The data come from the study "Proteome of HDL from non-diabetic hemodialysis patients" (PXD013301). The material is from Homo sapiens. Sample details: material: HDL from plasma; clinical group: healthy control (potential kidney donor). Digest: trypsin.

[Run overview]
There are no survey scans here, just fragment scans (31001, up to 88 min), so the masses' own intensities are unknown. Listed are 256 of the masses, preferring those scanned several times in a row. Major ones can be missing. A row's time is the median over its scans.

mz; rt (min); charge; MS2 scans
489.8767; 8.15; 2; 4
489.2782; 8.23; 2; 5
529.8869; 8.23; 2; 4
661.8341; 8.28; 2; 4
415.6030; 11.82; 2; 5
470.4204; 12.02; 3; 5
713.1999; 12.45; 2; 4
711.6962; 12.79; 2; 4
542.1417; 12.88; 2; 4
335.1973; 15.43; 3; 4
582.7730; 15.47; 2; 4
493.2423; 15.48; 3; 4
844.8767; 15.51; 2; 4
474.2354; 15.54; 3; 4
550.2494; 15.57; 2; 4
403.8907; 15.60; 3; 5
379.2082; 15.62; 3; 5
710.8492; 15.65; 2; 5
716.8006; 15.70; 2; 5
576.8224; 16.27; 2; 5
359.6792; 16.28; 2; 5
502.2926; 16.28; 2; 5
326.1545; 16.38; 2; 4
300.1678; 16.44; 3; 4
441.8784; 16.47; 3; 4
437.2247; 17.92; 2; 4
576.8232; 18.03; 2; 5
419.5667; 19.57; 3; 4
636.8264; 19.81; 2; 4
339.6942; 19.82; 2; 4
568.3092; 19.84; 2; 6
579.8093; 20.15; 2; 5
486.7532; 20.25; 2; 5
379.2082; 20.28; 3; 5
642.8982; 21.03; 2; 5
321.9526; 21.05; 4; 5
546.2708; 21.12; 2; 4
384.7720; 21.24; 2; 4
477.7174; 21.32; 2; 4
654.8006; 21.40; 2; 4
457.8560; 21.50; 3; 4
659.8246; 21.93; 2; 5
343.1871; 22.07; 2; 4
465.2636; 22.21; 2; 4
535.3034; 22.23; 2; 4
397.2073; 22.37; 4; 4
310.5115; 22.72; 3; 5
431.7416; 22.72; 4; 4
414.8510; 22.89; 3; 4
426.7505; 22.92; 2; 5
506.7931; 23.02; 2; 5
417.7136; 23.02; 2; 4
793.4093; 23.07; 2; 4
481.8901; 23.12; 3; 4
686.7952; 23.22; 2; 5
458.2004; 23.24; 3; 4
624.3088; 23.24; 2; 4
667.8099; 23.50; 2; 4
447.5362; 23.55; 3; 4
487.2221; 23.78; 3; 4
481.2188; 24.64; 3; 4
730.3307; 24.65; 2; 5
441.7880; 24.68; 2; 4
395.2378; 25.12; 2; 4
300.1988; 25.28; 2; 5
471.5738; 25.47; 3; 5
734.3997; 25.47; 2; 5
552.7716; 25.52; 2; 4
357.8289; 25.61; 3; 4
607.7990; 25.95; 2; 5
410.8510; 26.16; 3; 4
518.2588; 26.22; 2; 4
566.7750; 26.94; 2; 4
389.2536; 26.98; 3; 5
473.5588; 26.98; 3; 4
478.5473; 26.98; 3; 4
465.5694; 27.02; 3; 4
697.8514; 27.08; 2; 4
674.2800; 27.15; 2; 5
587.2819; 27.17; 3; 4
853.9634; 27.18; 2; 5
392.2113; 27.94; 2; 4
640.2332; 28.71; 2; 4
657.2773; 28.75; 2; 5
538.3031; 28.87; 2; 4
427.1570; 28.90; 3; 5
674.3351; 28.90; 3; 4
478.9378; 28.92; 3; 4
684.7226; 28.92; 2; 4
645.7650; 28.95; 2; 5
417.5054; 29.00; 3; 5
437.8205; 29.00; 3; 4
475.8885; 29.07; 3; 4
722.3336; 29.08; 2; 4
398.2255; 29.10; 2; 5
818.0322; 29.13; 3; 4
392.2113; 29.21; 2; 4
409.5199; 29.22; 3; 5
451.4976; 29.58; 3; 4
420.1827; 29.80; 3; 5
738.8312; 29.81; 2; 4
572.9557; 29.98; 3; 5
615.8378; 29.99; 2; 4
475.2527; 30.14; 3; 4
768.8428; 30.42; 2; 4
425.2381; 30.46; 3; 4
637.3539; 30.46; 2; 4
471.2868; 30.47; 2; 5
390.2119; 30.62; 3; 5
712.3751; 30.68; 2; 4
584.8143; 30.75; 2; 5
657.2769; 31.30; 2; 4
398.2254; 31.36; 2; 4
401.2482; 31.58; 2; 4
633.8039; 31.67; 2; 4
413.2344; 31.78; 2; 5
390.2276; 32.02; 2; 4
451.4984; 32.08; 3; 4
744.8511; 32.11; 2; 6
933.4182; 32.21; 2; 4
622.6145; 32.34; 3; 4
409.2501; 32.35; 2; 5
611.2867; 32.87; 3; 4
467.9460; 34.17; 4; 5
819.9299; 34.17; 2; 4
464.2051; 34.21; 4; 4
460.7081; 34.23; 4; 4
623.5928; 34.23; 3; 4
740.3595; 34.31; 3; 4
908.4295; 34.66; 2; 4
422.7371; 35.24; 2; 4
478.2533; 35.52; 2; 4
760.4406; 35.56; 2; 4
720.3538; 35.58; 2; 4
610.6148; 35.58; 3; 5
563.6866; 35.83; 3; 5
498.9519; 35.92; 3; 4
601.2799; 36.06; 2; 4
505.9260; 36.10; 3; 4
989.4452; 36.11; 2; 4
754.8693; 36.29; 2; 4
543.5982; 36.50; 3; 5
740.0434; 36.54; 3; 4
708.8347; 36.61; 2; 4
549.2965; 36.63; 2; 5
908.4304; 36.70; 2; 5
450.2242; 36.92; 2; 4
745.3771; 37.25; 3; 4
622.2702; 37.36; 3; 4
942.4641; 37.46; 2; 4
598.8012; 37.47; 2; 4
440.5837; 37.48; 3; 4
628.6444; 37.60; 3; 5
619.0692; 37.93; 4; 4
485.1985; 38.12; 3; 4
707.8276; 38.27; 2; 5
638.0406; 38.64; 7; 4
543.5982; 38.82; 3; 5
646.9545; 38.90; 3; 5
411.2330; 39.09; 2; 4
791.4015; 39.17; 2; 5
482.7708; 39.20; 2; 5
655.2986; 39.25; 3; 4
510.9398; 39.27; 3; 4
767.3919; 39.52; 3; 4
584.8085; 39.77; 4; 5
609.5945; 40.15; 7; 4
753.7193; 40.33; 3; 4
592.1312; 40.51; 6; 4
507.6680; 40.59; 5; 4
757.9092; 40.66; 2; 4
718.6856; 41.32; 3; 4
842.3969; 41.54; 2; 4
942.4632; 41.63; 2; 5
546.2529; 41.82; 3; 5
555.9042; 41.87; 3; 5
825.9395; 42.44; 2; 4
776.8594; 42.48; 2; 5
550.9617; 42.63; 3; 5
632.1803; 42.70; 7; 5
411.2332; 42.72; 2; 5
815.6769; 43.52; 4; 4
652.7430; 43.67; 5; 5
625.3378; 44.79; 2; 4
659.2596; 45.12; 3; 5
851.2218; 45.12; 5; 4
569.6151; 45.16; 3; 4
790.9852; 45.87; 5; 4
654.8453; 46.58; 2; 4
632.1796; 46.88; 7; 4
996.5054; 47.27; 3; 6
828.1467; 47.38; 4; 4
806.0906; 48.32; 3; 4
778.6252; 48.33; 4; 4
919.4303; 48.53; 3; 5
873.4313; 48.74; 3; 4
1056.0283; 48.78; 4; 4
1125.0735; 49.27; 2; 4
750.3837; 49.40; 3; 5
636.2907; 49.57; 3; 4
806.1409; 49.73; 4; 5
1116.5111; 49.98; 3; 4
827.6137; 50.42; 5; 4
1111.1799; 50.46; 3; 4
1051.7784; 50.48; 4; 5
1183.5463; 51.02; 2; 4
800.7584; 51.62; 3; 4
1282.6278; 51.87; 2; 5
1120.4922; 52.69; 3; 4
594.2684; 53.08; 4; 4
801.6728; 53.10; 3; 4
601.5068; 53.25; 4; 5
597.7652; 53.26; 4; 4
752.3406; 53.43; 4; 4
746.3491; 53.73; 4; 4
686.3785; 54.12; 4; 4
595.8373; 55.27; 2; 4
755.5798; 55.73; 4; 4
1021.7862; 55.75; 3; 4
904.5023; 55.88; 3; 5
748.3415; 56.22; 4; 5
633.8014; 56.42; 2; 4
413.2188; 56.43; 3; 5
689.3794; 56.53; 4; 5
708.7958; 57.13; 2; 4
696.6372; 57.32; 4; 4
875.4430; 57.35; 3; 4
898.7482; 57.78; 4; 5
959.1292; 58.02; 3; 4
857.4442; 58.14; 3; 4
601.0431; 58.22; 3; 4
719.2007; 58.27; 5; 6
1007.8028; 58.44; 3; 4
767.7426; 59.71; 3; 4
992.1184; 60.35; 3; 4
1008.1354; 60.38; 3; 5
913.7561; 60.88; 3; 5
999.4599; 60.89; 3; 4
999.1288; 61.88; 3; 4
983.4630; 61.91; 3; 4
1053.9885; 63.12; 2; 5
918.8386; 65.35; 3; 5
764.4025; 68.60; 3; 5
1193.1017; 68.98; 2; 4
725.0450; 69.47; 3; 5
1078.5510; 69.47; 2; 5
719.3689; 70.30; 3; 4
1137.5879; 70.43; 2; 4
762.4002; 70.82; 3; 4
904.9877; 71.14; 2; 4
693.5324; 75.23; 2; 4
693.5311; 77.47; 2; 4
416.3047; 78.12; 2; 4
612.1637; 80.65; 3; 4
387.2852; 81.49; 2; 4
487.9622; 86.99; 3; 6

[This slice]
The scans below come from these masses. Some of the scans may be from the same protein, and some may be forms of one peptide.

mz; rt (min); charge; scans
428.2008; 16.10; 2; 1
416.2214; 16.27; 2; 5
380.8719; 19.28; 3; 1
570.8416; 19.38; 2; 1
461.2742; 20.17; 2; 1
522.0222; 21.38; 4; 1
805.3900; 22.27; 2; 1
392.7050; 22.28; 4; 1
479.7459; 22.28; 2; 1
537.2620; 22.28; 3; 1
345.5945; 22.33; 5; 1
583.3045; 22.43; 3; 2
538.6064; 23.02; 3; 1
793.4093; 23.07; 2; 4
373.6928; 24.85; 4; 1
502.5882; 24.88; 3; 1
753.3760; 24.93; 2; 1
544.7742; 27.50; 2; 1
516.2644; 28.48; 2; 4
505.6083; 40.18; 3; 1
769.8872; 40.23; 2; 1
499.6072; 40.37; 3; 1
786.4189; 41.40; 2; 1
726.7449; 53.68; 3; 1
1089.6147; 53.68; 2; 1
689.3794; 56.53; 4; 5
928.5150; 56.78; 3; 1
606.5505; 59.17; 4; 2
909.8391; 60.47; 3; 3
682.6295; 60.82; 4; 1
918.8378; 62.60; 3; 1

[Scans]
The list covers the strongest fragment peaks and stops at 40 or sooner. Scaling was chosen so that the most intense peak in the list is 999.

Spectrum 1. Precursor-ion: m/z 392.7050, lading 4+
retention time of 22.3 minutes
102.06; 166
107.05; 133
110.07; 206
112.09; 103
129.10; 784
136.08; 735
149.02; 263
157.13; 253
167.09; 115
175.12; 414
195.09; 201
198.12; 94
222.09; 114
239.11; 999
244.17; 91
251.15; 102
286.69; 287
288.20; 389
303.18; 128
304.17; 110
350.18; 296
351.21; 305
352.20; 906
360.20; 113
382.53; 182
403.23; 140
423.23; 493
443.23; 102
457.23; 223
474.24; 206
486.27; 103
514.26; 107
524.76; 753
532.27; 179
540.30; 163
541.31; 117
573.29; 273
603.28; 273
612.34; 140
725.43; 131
Annotation: 175.12 [y1]; 303.18 [y2]; 286.69 [y4(2+)]; 351.21 [y5(2+)]; 443.23 [y7(2+)]; 524.76 [y8(2+)]; 350.18 [y8(3+)]; 573.29 [y9(2+)]; 382.53 [y9(3+)]; 239.11 [b2]; 352.20 [b3]; 423.23 [b4]; 251.15 [int(HL)]; 102.06 [imm(E)]; 110.07 [imm(H)]; 112.09 [imm(R-NH3)]; 136.08 [imm(Y)]
ID: THLAPYSD(-18.01)ELRQR, probability 0.65; else THLAPYS(-18.01)DELRQR, probability 0.20; else none of these, probability 0.15
Same sequence; the site is what is uncertain.

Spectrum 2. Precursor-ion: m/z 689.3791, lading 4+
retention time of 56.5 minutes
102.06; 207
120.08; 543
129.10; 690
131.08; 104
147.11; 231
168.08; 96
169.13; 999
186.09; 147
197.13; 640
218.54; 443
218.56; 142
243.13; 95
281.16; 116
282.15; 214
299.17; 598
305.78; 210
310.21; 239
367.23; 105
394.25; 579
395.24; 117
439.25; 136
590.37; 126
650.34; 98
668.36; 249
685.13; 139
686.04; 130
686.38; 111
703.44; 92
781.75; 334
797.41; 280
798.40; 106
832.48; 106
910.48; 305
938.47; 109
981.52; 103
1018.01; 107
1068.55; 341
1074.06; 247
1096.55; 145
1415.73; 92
Annotation: 147.11 [y1]; 668.36 [y5]; 797.41 [y6]; 910.48 [y7]; 981.52 [y8]; 1068.55 [y9]; 1415.73 [y12]; 1074.06 [y18(2+)]; 781.75 [y20(3+)]; 186.09 [b2]; 299.17 [b3]; 129.10 [y1-H2O]; 650.34 [y5-H2O]; 168.08 [b2-H2O]; 281.16 [b3-H2O]; 282.15 [b3-NH3]; 394.25 [b4-H2O]; 590.37 [b6-H2O]; 703.44 [b7-H2O]; 832.48 [b8-H2O]; 685.13 [parent-NH3(4+)]; 169.13 [int(PV-CO)]; 197.13 [int(PV)]; 243.13 [int(LE)]; 310.21 [int(LPV)]; 439.25 [int(PVLE)]; 102.06 [imm(E)]; 120.08 [imm(F)]
ID: QGLLPVLES(+27.99)FKVSFLSALEEYTKK, probability 0.25; else QGLLPVLESFKVS(+27.99)FLSALEEYTKK, probability 0.05; else none of these, probability 0.70
Same sequence; the site is what is uncertain.

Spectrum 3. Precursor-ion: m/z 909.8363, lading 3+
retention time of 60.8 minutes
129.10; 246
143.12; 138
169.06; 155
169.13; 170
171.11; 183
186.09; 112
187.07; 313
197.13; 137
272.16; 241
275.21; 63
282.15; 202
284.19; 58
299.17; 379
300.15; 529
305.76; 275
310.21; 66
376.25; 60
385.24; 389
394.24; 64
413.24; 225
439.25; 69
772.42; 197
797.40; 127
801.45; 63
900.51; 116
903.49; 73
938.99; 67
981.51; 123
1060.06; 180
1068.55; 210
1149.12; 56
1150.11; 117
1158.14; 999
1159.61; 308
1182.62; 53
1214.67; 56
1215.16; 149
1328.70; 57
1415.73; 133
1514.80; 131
Annotation: 275.21 [y2]; 376.25 [y3]; 797.40 [y6]; 981.51 [y8]; 1068.55 [y9]; 1328.70 [y11]; 1415.73 [y12]; 1514.80 [y13]; 938.99 [y16(2+)]; 1060.06 [y18(2+)]; 1158.14 [y20(2+)]; 1214.67 [y21(2+)]; 187.07 [b2]; 300.15 [b3]; 413.24 [b4]; 129.10 [y1-H2O]; 1149.12 [y20-H2O(2+)]; 169.06 [b2-H2O]; 282.15 [b3-H2O]; 900.51 [b17-H2O(2+)]; 272.16 [a3]; 385.24 [a4]; 143.12 [int(GL-CO)]; 169.13 [int(PV-CO)]; 171.11 [int(GL)]; 197.13 [int(PV)]; 284.19 [int(GLL)]; 310.21 [int(LPV)]; 439.25 [int(PVLE)]
ID: Q(+0.98)GLLPVLESFKVSFLSALEEYTKK, probability 0.70; else QGLLPVLESFKVSFLSALEEYTKK as its M+1 isotope, probability 0.30
Either deamidation, or the instrument picked a heavier isotope.

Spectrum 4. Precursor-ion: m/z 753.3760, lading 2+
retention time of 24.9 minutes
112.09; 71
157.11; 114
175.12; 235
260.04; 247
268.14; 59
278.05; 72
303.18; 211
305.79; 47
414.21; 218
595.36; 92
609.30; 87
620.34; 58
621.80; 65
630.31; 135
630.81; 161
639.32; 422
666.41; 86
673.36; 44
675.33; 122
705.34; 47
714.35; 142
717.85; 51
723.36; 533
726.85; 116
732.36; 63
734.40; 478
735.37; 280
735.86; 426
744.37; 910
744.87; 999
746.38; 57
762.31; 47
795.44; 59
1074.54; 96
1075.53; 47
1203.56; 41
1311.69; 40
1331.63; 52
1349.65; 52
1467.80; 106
Annotation: 175.12 [y1]; 303.18 [y3]; 673.36 [y6]; 639.32 [y11(2+)]; 595.36 [b5]; 666.41 [b6]; 1074.54 [b9]; 1203.56 [b10]; 630.81 [b11(2+)]; 1331.63 [b12]; 157.11 [y1-H2O]; 414.21 [y4-H2O]; 630.31 [y11-H2O(2+)]; 621.80 [b11-H2O(2+)]; 744.37 [parent-H2O(2+)]; 744.87 [parent-NH3(2+)]; 112.09 [imm(R-NH3)]
ID: VEPLRAELQEGAR with a potassium ion in place of a proton (+37.956 Da) (unlocalised), probability 0.90

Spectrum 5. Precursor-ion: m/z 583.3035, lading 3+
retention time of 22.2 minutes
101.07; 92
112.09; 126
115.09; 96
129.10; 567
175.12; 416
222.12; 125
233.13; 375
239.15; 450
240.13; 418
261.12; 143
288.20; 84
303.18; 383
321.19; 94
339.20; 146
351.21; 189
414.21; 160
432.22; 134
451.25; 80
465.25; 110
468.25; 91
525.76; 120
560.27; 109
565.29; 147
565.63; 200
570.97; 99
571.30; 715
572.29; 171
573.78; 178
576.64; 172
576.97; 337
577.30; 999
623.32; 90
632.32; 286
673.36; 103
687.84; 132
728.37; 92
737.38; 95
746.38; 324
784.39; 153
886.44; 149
Annotation: 175.12 [y1]; 303.18 [y3]; 432.22 [y4]; 673.36 [y6]; 746.38 [y13(2+)]; 414.21 [y4-H2O]; 784.39 [y7-H2O]; 687.84 [y12-H2O(2+)]; 737.38 [y13-H2O(2+)]; 239.15 [b2-H2O]; 240.13 [b2-NH3]; 339.20 [b3-NH3]; 465.25 [b8-NH3(2+)]; 101.07 [a1]; 577.30 [parent-H2O(3+)]; 112.09 [imm(R-NH3)]
ID: QKVEPLRAELQEGAR and an aluminium ion in place of three protons (+23.958 Da), position not fixed by the fragments, probability 0.40; else none of these, probability 0.60

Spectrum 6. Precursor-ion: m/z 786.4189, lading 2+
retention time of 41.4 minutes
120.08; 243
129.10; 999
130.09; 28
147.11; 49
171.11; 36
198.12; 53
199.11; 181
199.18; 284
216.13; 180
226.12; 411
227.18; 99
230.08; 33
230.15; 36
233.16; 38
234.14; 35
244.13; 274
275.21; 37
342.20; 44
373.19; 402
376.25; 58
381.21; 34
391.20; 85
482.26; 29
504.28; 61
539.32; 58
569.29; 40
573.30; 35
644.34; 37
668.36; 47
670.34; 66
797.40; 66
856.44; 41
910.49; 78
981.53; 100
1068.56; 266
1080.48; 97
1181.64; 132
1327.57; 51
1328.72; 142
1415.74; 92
Annotation: 147.11 [y1]; 275.21 [y2]; 376.25 [y3]; 539.32 [y4]; 668.36 [y5]; 797.40 [y6]; 910.49 [y7]; 981.53 [y8]; 1068.56 [y9]; 1181.64 [y10]; 1328.72 [y11]; 1415.74 [y12]; 244.13 [b2]; 391.20 [b3]; 504.28 [b4]; 130.09 [y1-NH3]; 482.26 [y8-H2O(2+)]; 226.12 [b2-H2O]; 373.19 [b3-H2O]; 573.30 [b5-H2O]; 644.34 [b6-H2O]; 129.10 [a1]; 216.13 [a2]; 230.15 [int(TK)]; 120.08 [imm(F)]
ID: (+57.02)-VSFLSALEEYTKK, probability 0.85; else none of these, probability 0.15

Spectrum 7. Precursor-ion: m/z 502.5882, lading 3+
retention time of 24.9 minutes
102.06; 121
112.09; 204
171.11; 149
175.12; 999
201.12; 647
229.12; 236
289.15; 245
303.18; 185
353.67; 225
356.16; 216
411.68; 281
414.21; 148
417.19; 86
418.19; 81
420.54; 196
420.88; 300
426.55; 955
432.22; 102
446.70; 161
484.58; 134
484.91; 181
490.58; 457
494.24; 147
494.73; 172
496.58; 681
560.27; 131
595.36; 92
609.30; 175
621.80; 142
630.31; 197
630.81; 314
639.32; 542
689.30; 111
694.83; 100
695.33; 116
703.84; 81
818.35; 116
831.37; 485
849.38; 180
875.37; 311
The same neutral mass as scan 4, at another charge and at about the same time. Shared peaks include that scan's b5, b11(2+), y1, y3 and y11(2+).
Annotation: 175.12 [y1]; 303.18 [y3]; 432.22 [y4]; 639.32 [y11(2+)]; 426.55 [y11(3+)]; 703.84 [y12(2+)]; 229.12 [b2]; 595.36 [b5]; 417.19 [b7(2+)]; 630.81 [b11(2+)]; 414.21 [y4-H2O]; 411.68 [y7-H2O(2+)]; 630.31 [y11-H2O(2+)]; 694.83 [y12-H2O(2+)]; 695.33 [y12-NH3(2+)]; 621.80 [b11-H2O(2+)]; 201.12 [a2]; 496.58 [parent-H2O(3+)]; 102.06 [imm(E)]; 112.09 [imm(R-NH3)]
ID: VEPLRAELQEGAR plus a potassium ion in place of a proton (+37.956 Da), site not determined, probability 0.90

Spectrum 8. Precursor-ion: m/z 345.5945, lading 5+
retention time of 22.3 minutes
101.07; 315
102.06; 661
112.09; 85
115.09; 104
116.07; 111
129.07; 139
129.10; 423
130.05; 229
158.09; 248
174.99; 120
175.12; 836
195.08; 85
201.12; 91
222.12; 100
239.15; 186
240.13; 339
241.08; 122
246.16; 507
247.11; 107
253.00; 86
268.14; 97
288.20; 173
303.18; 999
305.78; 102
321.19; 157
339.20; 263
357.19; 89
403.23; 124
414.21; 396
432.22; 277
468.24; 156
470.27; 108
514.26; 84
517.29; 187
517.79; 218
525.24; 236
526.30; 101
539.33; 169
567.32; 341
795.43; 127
Compared with scan 7, the neutral mass is about 218.19 Da heavier. Shared peaks include that scan's y1, y3 and y4. Moved by the same mass, divided by the ion's charge: scan 7's b7(2+) to 526.30 (b9(2+) here).
Annotation: 175.12 [y1]; 246.16 [y2]; 303.18 [y3]; 432.22 [y4]; 526.30 [b9(2+)]; 158.09 [y1-NH3]; 414.21 [y4-H2O]; 239.15 [b2-H2O]; 240.13 [b2-NH3]; 339.20 [b3-NH3]; 468.24 [b4-NH3]; 517.79 [b9-NH3(2+)]; 101.07 [a1]; 129.07 [int(GA)]; 357.19 [int(RAE)]; 470.27 [int(LRAE)]; 567.32 [int(PLRAE)]; 102.06 [imm(E)]; 112.09 [imm(R-NH3)]
ID: QKVEPLRAELQEGAR, probability 0.90

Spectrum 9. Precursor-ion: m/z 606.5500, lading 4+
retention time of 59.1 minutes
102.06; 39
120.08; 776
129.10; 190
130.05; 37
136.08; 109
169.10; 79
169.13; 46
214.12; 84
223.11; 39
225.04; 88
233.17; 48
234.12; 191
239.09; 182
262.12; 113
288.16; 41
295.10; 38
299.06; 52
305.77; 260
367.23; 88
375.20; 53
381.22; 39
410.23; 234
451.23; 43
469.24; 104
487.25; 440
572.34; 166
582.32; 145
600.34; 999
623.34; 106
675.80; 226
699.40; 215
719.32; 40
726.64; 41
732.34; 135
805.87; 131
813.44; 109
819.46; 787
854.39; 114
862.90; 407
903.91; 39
Annotation: -
ID: not identified

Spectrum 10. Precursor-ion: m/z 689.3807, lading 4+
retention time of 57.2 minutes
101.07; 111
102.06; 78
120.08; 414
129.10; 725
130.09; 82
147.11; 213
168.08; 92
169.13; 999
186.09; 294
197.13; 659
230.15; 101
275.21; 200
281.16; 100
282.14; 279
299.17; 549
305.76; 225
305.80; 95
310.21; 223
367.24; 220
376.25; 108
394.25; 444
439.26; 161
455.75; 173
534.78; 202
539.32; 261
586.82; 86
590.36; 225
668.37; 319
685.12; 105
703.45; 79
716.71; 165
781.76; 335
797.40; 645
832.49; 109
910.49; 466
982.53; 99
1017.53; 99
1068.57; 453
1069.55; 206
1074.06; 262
Annotation: 147.11 [y1]; 275.21 [y2]; 376.25 [y3]; 539.32 [y4]; 668.37 [y5]; 797.40 [y6]; 910.49 [y7]; 455.75 [y7(2+)]; 1068.57 [y9]; 534.78 [y9(2+)]; 1017.53 [y17(2+)]; 1074.06 [y18(2+)]; 781.76 [y20(3+)]; 186.09 [b2]; 299.17 [b3]; 129.10 [y1-H2O]; 130.09 [y1-NH3]; 168.08 [b2-H2O]; 281.16 [b3-H2O]; 282.14 [b3-NH3]; 394.25 [b4-H2O]; 590.36 [b6-H2O]; 703.45 [b7-H2O]; 832.49 [b8-H2O]; 101.07 [a1]; 685.12 [parent-NH3(4+)]; 169.13 [int(PV-CO)]; 197.13 [int(PV)]; 230.15 [int(TK)]; 310.21 [int(LPV)]; 439.26 [int(PVLE)]; 102.06 [imm(E)]; 120.08 [imm(F)]
ID: QGLLPVLES(+27.99)FKVSFLSALEEYTKK, probability 0.40; else QGLLPVLESFKVS(+27.99)FLSALEEYTKK, probability 0.40; else QGLLPVLESFK(+27.99)VSFLSALEEYTKK, probability 0.05; else none of these, probability 0.15
Same sequence; the site is what is uncertain.

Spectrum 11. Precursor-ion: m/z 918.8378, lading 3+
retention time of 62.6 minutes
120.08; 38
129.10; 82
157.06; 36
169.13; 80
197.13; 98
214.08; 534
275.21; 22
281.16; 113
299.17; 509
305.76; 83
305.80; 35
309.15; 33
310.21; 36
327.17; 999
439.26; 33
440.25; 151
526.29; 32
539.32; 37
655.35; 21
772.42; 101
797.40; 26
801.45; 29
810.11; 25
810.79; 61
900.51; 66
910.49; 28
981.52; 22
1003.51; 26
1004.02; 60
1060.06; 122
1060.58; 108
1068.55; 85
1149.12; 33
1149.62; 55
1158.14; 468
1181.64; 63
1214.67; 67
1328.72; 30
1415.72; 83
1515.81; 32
Compared with scan 6, this peptide measures about 1182.67 Da heavier. Recurring here: that scan's y4, y6, y7, y8, y9, y10, y11 and y12.
Annotation: 275.21 [y2]; 539.32 [y4]; 797.40 [y6]; 910.49 [y7]; 981.52 [y8]; 1068.55 [y9]; 1181.64 [y10]; 1328.72 [y11]; 1415.72 [y12]; 1003.51 [y17(2+)]; 1060.06 [y18(2+)]; 1158.14 [y20(2+)]; 1214.67 [y21(2+)]; 810.11 [y21(3+)]; 157.06 [b1]; 214.08 [b2]; 327.17 [b3]; 440.25 [b4]; 129.10 [y1-H2O]; 1149.12 [y20-H2O(2+)]; 1149.62 [y20-NH3(2+)]; 309.15 [b3-H2O]; 299.17 [a3]; 169.13 [int(PV-CO)]; 197.13 [int(PV)]; 310.21 [int(LPV)]; 439.26 [int(PVLE)]; 120.08 [imm(F)]
ID: (+27.99)-QGLLPVLESFKVSFLSALEEYTKK, probability 0.90

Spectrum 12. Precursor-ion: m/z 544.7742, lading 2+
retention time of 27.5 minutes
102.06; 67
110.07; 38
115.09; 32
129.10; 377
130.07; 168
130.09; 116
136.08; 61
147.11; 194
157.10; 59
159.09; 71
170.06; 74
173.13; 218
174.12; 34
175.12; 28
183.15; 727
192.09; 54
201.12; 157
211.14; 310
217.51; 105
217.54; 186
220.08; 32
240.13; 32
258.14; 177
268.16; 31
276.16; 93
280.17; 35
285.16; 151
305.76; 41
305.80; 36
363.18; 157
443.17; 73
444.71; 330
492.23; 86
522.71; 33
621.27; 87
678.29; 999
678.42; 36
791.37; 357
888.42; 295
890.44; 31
Annotation: 175.12 [y1]; 363.18 [y2]; 492.23 [y3]; 621.27 [y4]; 678.29 [y5]; 791.37 [y6]; 888.42 [y7]; 444.71 [y7(2+)]; 201.12 [b2]; 280.17 [b3-H2O]; 173.13 [a2]; 183.15 [int(PL-CO)]; 211.14 [int(PL)]; 268.16 [int(PLG)]; 102.06 [imm(E)]
ID: LSPLGEEM(+57.02)R, probability 0.65; else LSPLGEE(+57.02)MR, probability 0.10; else none of these, probability 0.25
Same sequence; the site is what is uncertain.

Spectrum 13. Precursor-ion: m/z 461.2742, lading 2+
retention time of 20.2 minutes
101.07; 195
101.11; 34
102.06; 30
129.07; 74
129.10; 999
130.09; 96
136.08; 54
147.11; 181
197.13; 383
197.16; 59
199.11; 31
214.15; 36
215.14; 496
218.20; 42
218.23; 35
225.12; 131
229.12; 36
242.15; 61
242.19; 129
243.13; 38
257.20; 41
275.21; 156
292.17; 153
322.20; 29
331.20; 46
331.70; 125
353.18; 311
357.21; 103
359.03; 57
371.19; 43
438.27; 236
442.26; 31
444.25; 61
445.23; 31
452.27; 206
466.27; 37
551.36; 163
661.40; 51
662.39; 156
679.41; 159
Annotation: 147.11 [y1]; 275.21 [y2]; 438.27 [y3]; 551.36 [y4]; 679.41 [y5]; 243.13 [b2]; 371.19 [b3]; 129.10 [y1-H2O]; 130.09 [y1-NH3]; 257.20 [y2-H2O]; 662.39 [y5-NH3]; 331.70 [y5-NH3(2+)]; 225.12 [b2-H2O]; 353.18 [b3-H2O]; 466.27 [b4-H2O]; 102.06 [a1]; 215.14 [a2]; 452.27 [parent-H2O(2+)]; 214.15 [int(IQ-CO)]; 242.15 [int(IQ)]; 292.17 [int(YK)]; 101.07 [imm(Q)]; 101.11 [imm(K)]; 136.08 [imm(Y)]
ID: EIQIYKK, probability 0.85; else none of these, probability 0.15

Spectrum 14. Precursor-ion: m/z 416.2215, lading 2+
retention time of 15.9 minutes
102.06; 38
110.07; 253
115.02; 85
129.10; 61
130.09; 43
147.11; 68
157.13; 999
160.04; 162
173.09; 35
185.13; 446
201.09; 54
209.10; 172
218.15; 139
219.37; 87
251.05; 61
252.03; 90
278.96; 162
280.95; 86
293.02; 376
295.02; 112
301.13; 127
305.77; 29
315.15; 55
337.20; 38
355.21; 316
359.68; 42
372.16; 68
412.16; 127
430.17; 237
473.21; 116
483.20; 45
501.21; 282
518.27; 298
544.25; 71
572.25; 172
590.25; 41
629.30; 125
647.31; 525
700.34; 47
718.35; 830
Annotation: 147.11 [y1]; 218.15 [y2]; 355.21 [y3]; 518.27 [y4]; 647.31 [y5]; 718.35 [y6]; 359.68 [y6(2+)]; 185.13 [b2]; 129.10 [y1-H2O]; 130.09 [y1-NH3]; 337.20 [y3-H2O]; 629.30 [y5-H2O]; 315.15 [y5-H2O(2+)]; 700.34 [y6-H2O]; 157.13 [a2]; 173.09 [int(AE-CO)]; 201.09 [int(AE)]; 209.10 [int(HA)]; 301.13 [int(YH)]; 372.16 [int(YHA)]; 412.16 [int(EYH-H2O)]; 430.17 [int(EYH)]; 501.21 [int(AEYH)]; 102.06 [imm(E)]; 110.07 [imm(H)]
ID: LAEYHAK, probability 0.99

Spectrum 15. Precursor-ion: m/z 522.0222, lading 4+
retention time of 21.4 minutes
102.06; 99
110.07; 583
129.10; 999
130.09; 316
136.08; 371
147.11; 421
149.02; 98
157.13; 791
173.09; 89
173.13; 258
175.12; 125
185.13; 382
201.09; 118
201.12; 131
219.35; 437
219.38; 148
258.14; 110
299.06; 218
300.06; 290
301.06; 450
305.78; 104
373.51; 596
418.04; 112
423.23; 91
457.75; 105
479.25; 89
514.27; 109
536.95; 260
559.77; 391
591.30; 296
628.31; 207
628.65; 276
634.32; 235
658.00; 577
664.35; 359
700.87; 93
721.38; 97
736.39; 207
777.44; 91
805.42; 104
Annotation: 147.11 [y1]; 664.35 [y6]; 777.44 [y7]; 457.75 [y8(2+)]; 700.87 [y12(2+)]; 736.39 [y13(2+)]; 536.95 [y14(3+)]; 591.30 [y15(3+)]; 634.32 [y16(3+)]; 658.00 [y17(3+)]; 185.13 [b2]; 805.42 [b14(2+)]; 129.10 [y1-H2O]; 130.09 [y1-NH3]; 258.14 [y2-H2O]; 173.09 [y3-H2O(2+)]; 157.13 [a2]; 173.13 [int(LS-CO)]; 201.09 [int(AE)]; 201.12 [int(LS)]; 102.06 [imm(E)]; 110.07 [imm(H)]; 136.08 [imm(Y)]
ID: LAEYHAK(+57.02)ATEHLSTLSEK, probability 0.30; else LAEYHAKATE(+57.02)HLSTLSEK, probability 0.20; else LAEYHAKATEH(+57.02)LSTLSEK, probability 0.15; else none of these, probability 0.35
Same sequence; the site is what is uncertain.

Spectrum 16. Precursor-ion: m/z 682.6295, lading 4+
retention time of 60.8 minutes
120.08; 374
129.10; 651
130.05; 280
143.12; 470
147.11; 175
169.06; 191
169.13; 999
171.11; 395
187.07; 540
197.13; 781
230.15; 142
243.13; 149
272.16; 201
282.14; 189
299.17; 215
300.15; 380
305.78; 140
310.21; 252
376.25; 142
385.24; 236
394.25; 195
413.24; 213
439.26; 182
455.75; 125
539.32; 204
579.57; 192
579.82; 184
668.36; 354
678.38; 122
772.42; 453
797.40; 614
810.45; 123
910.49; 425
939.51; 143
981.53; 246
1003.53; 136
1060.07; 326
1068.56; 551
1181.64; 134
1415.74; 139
Relative to scan 11, this peptide measures about 27.00 Da lighter. Shared peaks include that scan's y6, y7, y8, y9, y10, y12, y17(2+) and y18(2+). Shifted by that mass: that scan's b4 to 413.24.
Annotation: 147.11 [y1]; 376.25 [y3]; 539.32 [y4]; 668.36 [y5]; 797.40 [y6]; 910.49 [y7]; 455.75 [y7(2+)]; 981.53 [y8]; 1068.56 [y9]; 1181.64 [y10]; 1415.74 [y12]; 1003.53 [y17(2+)]; 1060.07 [y18(2+)]; 772.42 [y20(3+)]; 187.07 [b2]; 300.15 [b3]; 413.24 [b4]; 129.10 [y1-H2O]; 169.06 [b2-H2O]; 282.14 [b3-H2O]; 272.16 [a3]; 385.24 [a4]; 143.12 [int(GL-CO)]; 169.13 [int(PV-CO)]; 171.11 [int(GL)]; 197.13 [int(PV)]; 230.15 [int(TK)]; 243.13 [int(LE)]; 310.21 [int(LPV)]; 439.26 [int(PVLE)]; 120.08 [imm(F)]
ID: Q(+0.98)GLLPVLESFKVSFLSALEEYTKK, probability 0.90; else QGLLPVLESFKVSFLSALEEYTKK as its M+1 isotope, probability 0.05
Either deamidation, or the instrument picked a heavier isotope.

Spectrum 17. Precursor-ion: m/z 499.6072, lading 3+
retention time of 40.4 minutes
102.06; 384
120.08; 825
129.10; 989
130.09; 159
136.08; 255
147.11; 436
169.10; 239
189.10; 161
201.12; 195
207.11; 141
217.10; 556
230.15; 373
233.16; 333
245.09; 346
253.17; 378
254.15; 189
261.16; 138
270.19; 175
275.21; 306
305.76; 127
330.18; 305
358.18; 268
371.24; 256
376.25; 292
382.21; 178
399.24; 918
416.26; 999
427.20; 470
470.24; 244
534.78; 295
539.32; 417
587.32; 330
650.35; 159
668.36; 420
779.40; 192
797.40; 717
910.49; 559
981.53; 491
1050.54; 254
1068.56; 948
Relative to scan 6, this peptide measures about 75.02 Da lighter. The peaks in common include that scan's y2, y3, y4, y5, y6, y7, y8 and y9.
Annotation: 147.11 [y1]; 275.21 [y2]; 376.25 [y3]; 539.32 [y4]; 668.36 [y5]; 797.40 [y6]; 910.49 [y7]; 981.53 [y8]; 1068.56 [y9]; 534.78 [y9(2+)]; 169.10 [b2]; 587.32 [b6]; 129.10 [y1-H2O]; 130.09 [y1-NH3]; 261.16 [y4-H2O(2+)]; 650.35 [y5-H2O]; 779.40 [y6-H2O]; 1050.54 [y9-H2O]; 189.10 [int(S(-18.01)F-CO)]; 201.12 [int(LS)]; 217.10 [int(S(-18.01)F)]; 230.15 [int(TK)]; 330.18 [int(S(-18.01)FL)]; 102.06 [imm(E)]; 120.08 [imm(F)]; 136.08 [imm(Y)]
ID: VS(-18.01)FLSALEEYTKK, probability 0.85; else none of these, probability 0.15

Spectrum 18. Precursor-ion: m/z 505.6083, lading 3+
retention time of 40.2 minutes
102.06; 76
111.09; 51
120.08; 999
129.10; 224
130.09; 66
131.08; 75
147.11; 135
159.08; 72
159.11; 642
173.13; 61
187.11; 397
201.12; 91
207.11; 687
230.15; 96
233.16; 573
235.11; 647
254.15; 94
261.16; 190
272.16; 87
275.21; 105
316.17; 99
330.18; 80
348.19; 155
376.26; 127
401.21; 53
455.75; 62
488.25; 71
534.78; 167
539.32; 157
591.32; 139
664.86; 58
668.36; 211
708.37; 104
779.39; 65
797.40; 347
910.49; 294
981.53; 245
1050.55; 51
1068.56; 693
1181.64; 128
Against scan 6, this peptide measures about 57.02 Da lighter. Recurring here: that scan's y3, y4, y5, y6, y7, y8, y9 and y10. Moved by the same mass: scan 6's b2 to 187.11.
Annotation: 147.11 [y1]; 275.21 [y2]; 376.26 [y3]; 539.32 [y4]; 668.36 [y5]; 797.40 [y6]; 910.49 [y7]; 455.75 [y7(2+)]; 981.53 [y8]; 1068.56 [y9]; 534.78 [y9(2+)]; 1181.64 [y10]; 591.32 [y10(2+)]; 664.86 [y11(2+)]; 708.37 [y12(2+)]; 187.11 [b2]; 129.10 [y1-H2O]; 130.09 [y1-NH3]; 261.16 [y4-H2O(2+)]; 779.39 [y6-H2O]; 1050.55 [y9-H2O]; 316.17 [b3-H2O]; 159.11 [a2]; 131.08 [int(SA-CO)]; 159.08 [int(SA)]; 173.13 [int(LS-CO)]; 201.12 [int(LS)]; 207.11 [int(SF-CO)]; 230.15 [int(TK)]; 235.11 [int(SF)]; 254.15 [int(LSA-H2O)]; 272.16 [int(LSA)]; 330.18 [int(SFL-H2O)]; 348.19 [int(SFL)]; 102.06 [imm(E)]; 120.08 [imm(F)]
ID: VSFLSALEEYTKK, probability 0.99

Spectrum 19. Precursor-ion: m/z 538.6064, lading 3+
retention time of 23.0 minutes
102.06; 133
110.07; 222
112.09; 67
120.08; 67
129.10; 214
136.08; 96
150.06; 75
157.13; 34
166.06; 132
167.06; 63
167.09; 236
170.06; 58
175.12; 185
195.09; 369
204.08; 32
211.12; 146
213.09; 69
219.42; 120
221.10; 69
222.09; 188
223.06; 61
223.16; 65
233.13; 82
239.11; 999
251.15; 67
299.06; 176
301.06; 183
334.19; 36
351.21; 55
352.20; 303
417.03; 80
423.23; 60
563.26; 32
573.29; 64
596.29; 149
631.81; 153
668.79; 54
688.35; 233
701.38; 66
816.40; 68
Annotation: 175.12 [y1]; 351.21 [y5(2+)]; 596.29 [y9(2+)]; 631.81 [y10(2+)]; 688.35 [y11(2+)]; 239.11 [b2]; 352.20 [b3]; 423.23 [b4]; 221.10 [b2-H2O]; 334.19 [b3-H2O]; 211.12 [a2]; 223.16 [int(HL-CO)]; 251.15 [int(HL)]; 102.06 [imm(E)]; 110.07 [imm(H)]; 112.09 [imm(R-NH3)]; 136.08 [imm(Y)]
ID: THLAPYS(+27.99)DELRQR, probability 0.35; else none of these, probability 0.65

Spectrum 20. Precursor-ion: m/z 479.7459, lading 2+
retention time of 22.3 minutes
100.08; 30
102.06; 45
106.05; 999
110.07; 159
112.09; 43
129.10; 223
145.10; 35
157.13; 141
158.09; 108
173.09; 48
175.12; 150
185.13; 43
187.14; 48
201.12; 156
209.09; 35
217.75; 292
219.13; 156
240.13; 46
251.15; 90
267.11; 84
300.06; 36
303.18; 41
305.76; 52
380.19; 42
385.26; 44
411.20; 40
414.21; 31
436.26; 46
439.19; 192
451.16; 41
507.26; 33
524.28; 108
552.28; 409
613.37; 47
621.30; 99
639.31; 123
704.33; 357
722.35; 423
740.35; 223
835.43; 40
Annotation: 106.05 [y1]; 219.13 [y2]; 173.09 [b2]; 439.19 [b4]; 552.28 [b5]; 639.31 [b6]; 740.35 [b7]; 201.12 [y2-H2O]; 621.30 [b6-H2O]; 722.35 [b7-H2O]; 835.43 [b8-H2O]; 145.10 [a2]; 411.20 [a4]; 524.28 [a5]; 251.15 [int(HL)]; 267.11 [int(EH)]; 380.19 [int(EHL)]; 102.06 [imm(E)]; 110.07 [imm(H)]
ID: ATEHLSTLS, probability 0.99

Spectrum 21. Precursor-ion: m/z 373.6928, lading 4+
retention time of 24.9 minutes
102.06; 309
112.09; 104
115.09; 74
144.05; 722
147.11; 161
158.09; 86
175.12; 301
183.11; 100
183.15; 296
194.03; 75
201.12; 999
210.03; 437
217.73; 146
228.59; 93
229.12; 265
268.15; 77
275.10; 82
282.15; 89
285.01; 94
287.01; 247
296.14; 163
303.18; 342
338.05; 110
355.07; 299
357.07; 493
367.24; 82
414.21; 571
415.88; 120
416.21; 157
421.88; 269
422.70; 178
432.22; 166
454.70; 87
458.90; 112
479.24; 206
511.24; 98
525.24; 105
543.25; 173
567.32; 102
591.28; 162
Annotation: 175.12 [y1]; 303.18 [y3]; 432.22 [y4]; 421.88 [y11(3+)]; 229.12 [b2]; 158.09 [y1-NH3]; 414.21 [y4-H2O]; 543.25 [y5-NH3]; 201.12 [a2]; 367.24 [int(PLR)]; 591.28 [int(PLRAE(+23.96))]; 102.06 [imm(E)]; 112.09 [imm(R-NH3)]
ID: VEPLRAELQEGAR + an aluminium ion in place of three protons (+23.958 Da) (site open), probability 0.40; else none of these, probability 0.60

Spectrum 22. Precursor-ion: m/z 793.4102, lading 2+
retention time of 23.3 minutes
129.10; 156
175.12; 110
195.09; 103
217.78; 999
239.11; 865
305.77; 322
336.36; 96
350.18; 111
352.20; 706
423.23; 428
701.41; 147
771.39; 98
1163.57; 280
Annotation: 175.12 [y1]; 701.41 [y5]; 1163.57 [y9]; 239.11 [b2]; 352.20 [b3]; 423.23 [b4]
ID: THLAPYSDELRQR, probability 0.90

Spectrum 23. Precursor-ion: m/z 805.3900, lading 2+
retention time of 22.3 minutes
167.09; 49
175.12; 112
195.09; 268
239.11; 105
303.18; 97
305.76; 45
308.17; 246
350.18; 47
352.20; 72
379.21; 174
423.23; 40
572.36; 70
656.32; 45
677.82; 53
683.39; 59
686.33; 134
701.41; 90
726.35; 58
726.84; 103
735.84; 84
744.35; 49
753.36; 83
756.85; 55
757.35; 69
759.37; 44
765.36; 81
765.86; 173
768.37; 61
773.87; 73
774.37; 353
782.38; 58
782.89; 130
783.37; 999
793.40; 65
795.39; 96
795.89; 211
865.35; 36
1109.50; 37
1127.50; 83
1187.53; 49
Against scan 22, this peptide measures about 23.96 Da heavier. Recurring here: scan 22's b2, b3, b4, y1 and y5. Shifted by that mass: scan 22's y9 to 1187.53.
Annotation: 175.12 [y1]; 303.18 [y2]; 572.36 [y4]; 701.41 [y5]; 1187.53 [y9]; 686.33 [y11(2+)]; 239.11 [b2]; 352.20 [b3]; 423.23 [b4]; 683.39 [y5-H2O]; 677.82 [y11-NH3(2+)]
ID: THLAPYSDELRQR + an aluminium ion in place of three protons (+23.958 Da) (site open), probability 0.90

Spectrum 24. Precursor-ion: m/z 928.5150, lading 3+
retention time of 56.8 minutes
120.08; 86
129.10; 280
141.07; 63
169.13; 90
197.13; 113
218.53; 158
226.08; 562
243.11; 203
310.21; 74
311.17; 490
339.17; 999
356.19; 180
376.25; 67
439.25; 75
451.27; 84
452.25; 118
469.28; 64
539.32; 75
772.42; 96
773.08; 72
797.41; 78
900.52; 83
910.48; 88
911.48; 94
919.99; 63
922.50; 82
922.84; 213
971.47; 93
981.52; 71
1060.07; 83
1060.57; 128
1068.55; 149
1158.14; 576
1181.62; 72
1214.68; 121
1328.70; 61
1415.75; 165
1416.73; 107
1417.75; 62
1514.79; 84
Annotation: 376.25 [y3]; 539.32 [y4]; 797.41 [y6]; 910.48 [y7]; 981.52 [y8]; 1068.55 [y9]; 1181.62 [y10]; 1328.70 [y11]; 1415.75 [y12]; 1514.79 [y13]; 1060.07 [y18(2+)]; 1158.14 [y20(2+)]; 1214.68 [y21(2+)]; 243.11 [b2]; 356.19 [b3]; 469.28 [b4]; 129.10 [y1-H2O]; 226.08 [b2-NH3]; 339.17 [b3-NH3]; 451.27 [b4-H2O]; 452.25 [b4-NH3]; 922.50 [parent-H2O(3+)]; 922.84 [parent-NH3(3+)]; 169.13 [int(PV-CO)]; 197.13 [int(PV)]; 310.21 [int(LPV)]; 439.25 [int(PVLE)]; 120.08 [imm(F)]; 911.48 [y7 13C]; 1060.57 [y18(2+) 13C]
ID: (+57.02)-QGLLPVLESFKVSFLSALEEYTKK, probability 0.45; else none of these, probability 0.55

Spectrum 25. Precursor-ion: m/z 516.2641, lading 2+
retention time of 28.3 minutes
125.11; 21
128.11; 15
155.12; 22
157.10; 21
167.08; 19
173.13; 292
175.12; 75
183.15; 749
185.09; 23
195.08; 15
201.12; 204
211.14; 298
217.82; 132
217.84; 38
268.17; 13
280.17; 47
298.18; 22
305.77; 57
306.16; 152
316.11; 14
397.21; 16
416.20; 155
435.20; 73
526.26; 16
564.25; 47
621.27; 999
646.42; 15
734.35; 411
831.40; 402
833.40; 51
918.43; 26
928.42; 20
Annotation: 175.12 [y1]; 306.16 [y2]; 435.20 [y3]; 564.25 [y4]; 621.27 [y5]; 734.35 [y6]; 831.40 [y7]; 416.20 [y7(2+)]; 918.43 [y8]; 201.12 [b2]; 298.18 [b3]; 280.17 [b3-H2O]; 173.13 [a2]; 157.10 [int(SP-CO)]; 167.08 [int(SP-H2O)]; 183.15 [int(PL-CO)]; 185.09 [int(SP)]; 211.14 [int(PL)]; 268.17 [int(PLG)]; 316.11 [int(GEE)]; 397.21 [int(PLGE)]
ID: LSPLGEEMR, probability 0.99

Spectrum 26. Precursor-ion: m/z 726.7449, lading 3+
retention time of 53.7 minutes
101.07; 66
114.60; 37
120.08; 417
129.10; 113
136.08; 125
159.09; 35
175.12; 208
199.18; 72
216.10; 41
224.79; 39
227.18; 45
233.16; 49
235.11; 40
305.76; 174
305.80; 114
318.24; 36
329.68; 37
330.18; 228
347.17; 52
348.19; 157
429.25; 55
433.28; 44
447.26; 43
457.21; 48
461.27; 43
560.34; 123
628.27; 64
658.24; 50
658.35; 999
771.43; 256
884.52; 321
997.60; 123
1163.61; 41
Annotation: 175.12 [y1]; 347.17 [y3]; 658.35 [y6]; 329.68 [y6(2+)]; 771.43 [y7]; 884.52 [y8]; 997.60 [y9]; 348.19 [b3]; 461.27 [b4]; 560.34 [b5]; 216.10 [y4-NH3(2+)]; 330.18 [b3-H2O]; 1163.61 [b11-H2O]; 433.28 [a4]; 199.18 [int(II-CO)]; 227.18 [int(II)]; 235.11 [int(SF)]; 447.26 [int(SFIV)]; 101.07 [imm(Q)]; 120.08 [imm(F)]
ID: LSFIVFSSQATIILPLTGDR, probability 0.90

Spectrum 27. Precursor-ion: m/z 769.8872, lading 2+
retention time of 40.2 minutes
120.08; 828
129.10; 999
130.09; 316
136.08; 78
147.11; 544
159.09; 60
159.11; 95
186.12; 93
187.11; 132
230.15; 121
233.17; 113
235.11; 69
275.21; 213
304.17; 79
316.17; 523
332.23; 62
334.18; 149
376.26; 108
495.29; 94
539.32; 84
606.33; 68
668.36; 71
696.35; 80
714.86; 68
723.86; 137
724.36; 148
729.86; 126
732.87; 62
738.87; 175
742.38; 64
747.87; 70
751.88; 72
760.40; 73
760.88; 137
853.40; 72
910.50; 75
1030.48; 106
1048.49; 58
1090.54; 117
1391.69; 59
Annotation: -
ID: no reliable match

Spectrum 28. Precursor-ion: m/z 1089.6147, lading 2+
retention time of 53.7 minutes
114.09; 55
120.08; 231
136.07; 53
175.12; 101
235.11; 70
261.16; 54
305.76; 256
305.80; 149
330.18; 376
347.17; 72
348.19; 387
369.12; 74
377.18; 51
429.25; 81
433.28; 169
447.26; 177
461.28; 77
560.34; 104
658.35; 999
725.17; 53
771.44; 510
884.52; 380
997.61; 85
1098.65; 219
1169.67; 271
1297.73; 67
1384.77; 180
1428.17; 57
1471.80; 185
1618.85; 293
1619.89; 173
Same neutral mass as scan 26, in a different charge state and at about the same time. The peaks in common include that scan's b4, b5, y1, y3, y6, y7, y8 and y9.
Annotation: 175.12 [y1]; 347.17 [y3]; 658.35 [y6]; 771.44 [y7]; 884.52 [y8]; 997.61 [y9]; 1098.65 [y10]; 1169.67 [y11]; 1297.73 [y12]; 1384.77 [y13]; 1471.80 [y14]; 1618.85 [y15]; 348.19 [b3]; 461.28 [b4]; 560.34 [b5]; 330.18 [b3-H2O]; 433.28 [a4]; 235.11 [int(SF)]; 261.16 [int(FI)]; 447.26 [int(SFIV)]; 120.08 [imm(F)]
ID: LSFIVFSSQATIILPLTGDR, probability 0.99

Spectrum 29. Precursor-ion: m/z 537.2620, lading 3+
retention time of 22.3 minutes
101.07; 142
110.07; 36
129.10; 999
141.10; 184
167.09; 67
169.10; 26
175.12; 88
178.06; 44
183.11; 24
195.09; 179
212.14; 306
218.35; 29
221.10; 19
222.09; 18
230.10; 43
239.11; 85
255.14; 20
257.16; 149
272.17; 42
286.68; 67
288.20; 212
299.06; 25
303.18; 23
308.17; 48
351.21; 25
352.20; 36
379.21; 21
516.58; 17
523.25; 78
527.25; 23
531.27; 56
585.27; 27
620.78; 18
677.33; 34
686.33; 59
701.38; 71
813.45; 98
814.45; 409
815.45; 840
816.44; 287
Annotation: 175.12 [y1]; 303.18 [y2]; 286.68 [y4(2+)]; 351.21 [y5(2+)]; 686.33 [y11(2+)]; 239.11 [b2]; 352.20 [b3]; 585.27 [y9-H2O(2+)]; 620.78 [y10-H2O(2+)]; 677.33 [y11-H2O(2+)]; 221.10 [b2-H2O]; 101.07 [imm(Q)]; 110.07 [imm(H)]
ID: THLAPYSDELRQR with an aluminium ion in place of three protons (+23.958 Da); the site is not settled, probability 0.40; else none of these, probability 0.60

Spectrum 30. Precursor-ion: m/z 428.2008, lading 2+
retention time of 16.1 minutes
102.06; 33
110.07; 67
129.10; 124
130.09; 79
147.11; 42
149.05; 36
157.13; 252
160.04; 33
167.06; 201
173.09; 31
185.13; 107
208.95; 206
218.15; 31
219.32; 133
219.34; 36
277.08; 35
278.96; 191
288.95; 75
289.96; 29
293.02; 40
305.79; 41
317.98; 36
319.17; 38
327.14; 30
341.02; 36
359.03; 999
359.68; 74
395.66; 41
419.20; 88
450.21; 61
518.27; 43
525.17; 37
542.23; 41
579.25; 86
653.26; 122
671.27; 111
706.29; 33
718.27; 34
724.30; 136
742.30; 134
Compared with scan 14, this peptide measures about 23.96 Da heavier. Recurring here: that scan's b2, y1, y2 and y4. Shifted by that mass: scan 14's y5 to 671.27, y6 to 742.30.
Annotation: 147.11 [y1]; 218.15 [y2]; 518.27 [y4]; 671.27 [y5]; 742.30 [y6]; 185.13 [b2]; 129.10 [y1-H2O]; 130.09 [y1-NH3]; 653.26 [y5-H2O]; 327.14 [y5-H2O(2+)]; 724.30 [y6-H2O]; 157.13 [a2]; 419.20 [parent-H2O(2+)]; 525.17 [int(AE(+23.96)YH)]; 110.07 [imm(H)]
ID: LAEYHAK plus an aluminium ion in place of three protons (+23.958 Da), site not determined, probability 0.90

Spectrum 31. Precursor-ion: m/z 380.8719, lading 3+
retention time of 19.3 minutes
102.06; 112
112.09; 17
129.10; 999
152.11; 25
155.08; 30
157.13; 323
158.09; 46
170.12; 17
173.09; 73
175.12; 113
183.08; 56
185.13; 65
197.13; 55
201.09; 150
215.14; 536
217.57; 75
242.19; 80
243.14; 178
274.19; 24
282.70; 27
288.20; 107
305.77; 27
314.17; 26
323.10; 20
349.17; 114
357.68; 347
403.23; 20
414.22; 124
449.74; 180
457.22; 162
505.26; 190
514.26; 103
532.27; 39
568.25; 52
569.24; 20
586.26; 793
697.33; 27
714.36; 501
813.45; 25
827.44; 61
Annotation: 175.12 [y1]; 457.22 [y5]; 586.26 [y6]; 714.36 [y7]; 357.68 [y7(2+)]; 827.44 [y8]; 414.22 [y8(2+)]; 449.74 [y9(2+)]; 514.26 [y10(2+)]; 243.14 [b2]; 314.17 [b3]; 158.09 [y1-NH3]; 568.25 [y6-H2O]; 697.33 [y7-NH3]; 349.17 [y7-NH3(2+)]; 505.26 [y10-H2O(2+)]; 215.14 [a2]; 157.13 [int(AL-CO)]; 173.09 [int(EA-CO)]; 183.08 [int(EA-H2O)]; 185.13 [int(AL)]; 201.09 [int(EA)]; 242.19 [int(LK)]; 102.06 [imm(E)]; 112.09 [imm(R-NH3)]
ID: LEALKEN(-17.03)GGAR, probability 0.70; else none of these, probability 0.30

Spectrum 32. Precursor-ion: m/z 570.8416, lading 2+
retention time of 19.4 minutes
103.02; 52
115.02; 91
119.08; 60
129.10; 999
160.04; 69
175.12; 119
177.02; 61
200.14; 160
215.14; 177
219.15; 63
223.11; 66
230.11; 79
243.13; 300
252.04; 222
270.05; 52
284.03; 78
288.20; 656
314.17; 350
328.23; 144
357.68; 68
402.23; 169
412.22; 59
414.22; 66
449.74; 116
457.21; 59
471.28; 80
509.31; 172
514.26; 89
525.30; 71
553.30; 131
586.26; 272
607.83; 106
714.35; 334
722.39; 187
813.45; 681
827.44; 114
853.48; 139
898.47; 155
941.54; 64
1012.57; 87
Annotation: 175.12 [y1]; 288.20 [y2]; 813.45 [y7]; 941.54 [y8]; 471.28 [y8(2+)]; 1012.57 [y9]; 200.14 [b2]; 328.23 [b3]; 853.48 [b8]; 514.26 [y4-H2O]; 314.17 [int(ALE)]
ID: KAKPALEDLR, probability 0.99

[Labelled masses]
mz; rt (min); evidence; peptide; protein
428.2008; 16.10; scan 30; LAEYHAK, carrying an aluminium ion in place of three protons (+23.958 Da) at an undetermined site; APOA1
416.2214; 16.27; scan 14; LAEYHAK; APOA1
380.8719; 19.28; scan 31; LEALKEN(-17.03)GGAR (uncertain); APOA1, if the peptide is right
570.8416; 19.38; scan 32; KAKPALEDLR; APOA1
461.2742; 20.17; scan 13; EIQIYKK; -
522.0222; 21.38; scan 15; LAEYHAK(+57.02)ATEHLSTLSEK (only a guess); APOA1, if the peptide is right
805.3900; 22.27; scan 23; THLAPYSDELRQR, carrying an aluminium ion in place of three protons (+23.958 Da) at an undetermined site; APOA1
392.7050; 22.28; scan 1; THLAPYSD(-18.01)ELRQR (site uncertain); APOA1
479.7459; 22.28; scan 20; ATEHLSTLS; APOA1
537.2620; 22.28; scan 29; THLAPYSDELRQR with an aluminium ion in place of three protons (+23.958 Da) (unlocalised) (only a guess); APOA1, if the peptide is right
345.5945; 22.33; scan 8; QKVEPLRAELQEGAR; APOA1
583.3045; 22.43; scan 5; QKVEPLRAELQEGAR and an aluminium ion in place of three protons (+23.958 Da), position not fixed by the fragments (only a guess); APOA1, if the peptide is right
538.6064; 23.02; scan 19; THLAPYS(+27.99)DELRQR (only a guess); APOA1, if the peptide is right
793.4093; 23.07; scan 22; THLAPYSDELRQR; APOA1
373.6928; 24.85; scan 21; VEPLRAELQEGAR, carrying an aluminium ion in place of three protons (+23.958 Da) at an undetermined site (only a guess); APOA1, if the peptide is right
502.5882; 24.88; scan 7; VEPLRAELQEGAR plus a potassium ion in place of a proton (+37.956 Da), site not determined; APOA1
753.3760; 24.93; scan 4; VEPLRAELQEGAR plus a potassium ion in place of a proton (+37.956 Da), site not determined; APOA1
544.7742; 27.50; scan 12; LSPLGEEM(+57.02)R (uncertain); APOA1, if the peptide is right
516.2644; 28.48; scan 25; LSPLGEEMR; APOA1
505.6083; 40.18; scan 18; VSFLSALEEYTKK; APOA1
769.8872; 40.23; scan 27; not assigned; -
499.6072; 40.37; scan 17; VS(-18.01)FLSALEEYTKK; APOA1
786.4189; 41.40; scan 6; (+57.02)-VSFLSALEEYTKK; APOA1
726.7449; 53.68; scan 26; LSFIVFSSQATIILPLTGDR; ANTXR2
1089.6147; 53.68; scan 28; LSFIVFSSQATIILPLTGDR; ANTXR2
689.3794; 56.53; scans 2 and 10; QGLLPVLES(+27.99)FKVSFLSALEEYTKK (site uncertain); APOA1
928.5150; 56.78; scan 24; (+57.02)-QGLLPVLESFKVSFLSALEEYTKK (only a guess); APOA1, if the peptide is right
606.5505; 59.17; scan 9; not assigned; -
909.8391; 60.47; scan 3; Q(+0.98)GLLPVLESFKVSFLSALEEYTKK (uncertain); APOA1
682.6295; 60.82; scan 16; Q(+0.98)GLLPVLESFKVSFLSALEEYTKK; APOA1
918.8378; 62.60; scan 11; (+27.99)-QGLLPVLESFKVSFLSALEEYTKK; APOA1

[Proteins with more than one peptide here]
- Scans 1, 3, 4, 6, 7, 8, 10, 11, 14, 16, 17, 18, 20, 22, 23, 25, 30 and 32: 9 peptides of Apolipoprotein A-I (APOA1, P02647). These scans cover residues 141-155, 165-173, 185-197, 213-228 and 230-263 of its 267 residues. Scans 2, 5, 12, 15, 19, 21, 24, 29 and 31 may belong here too.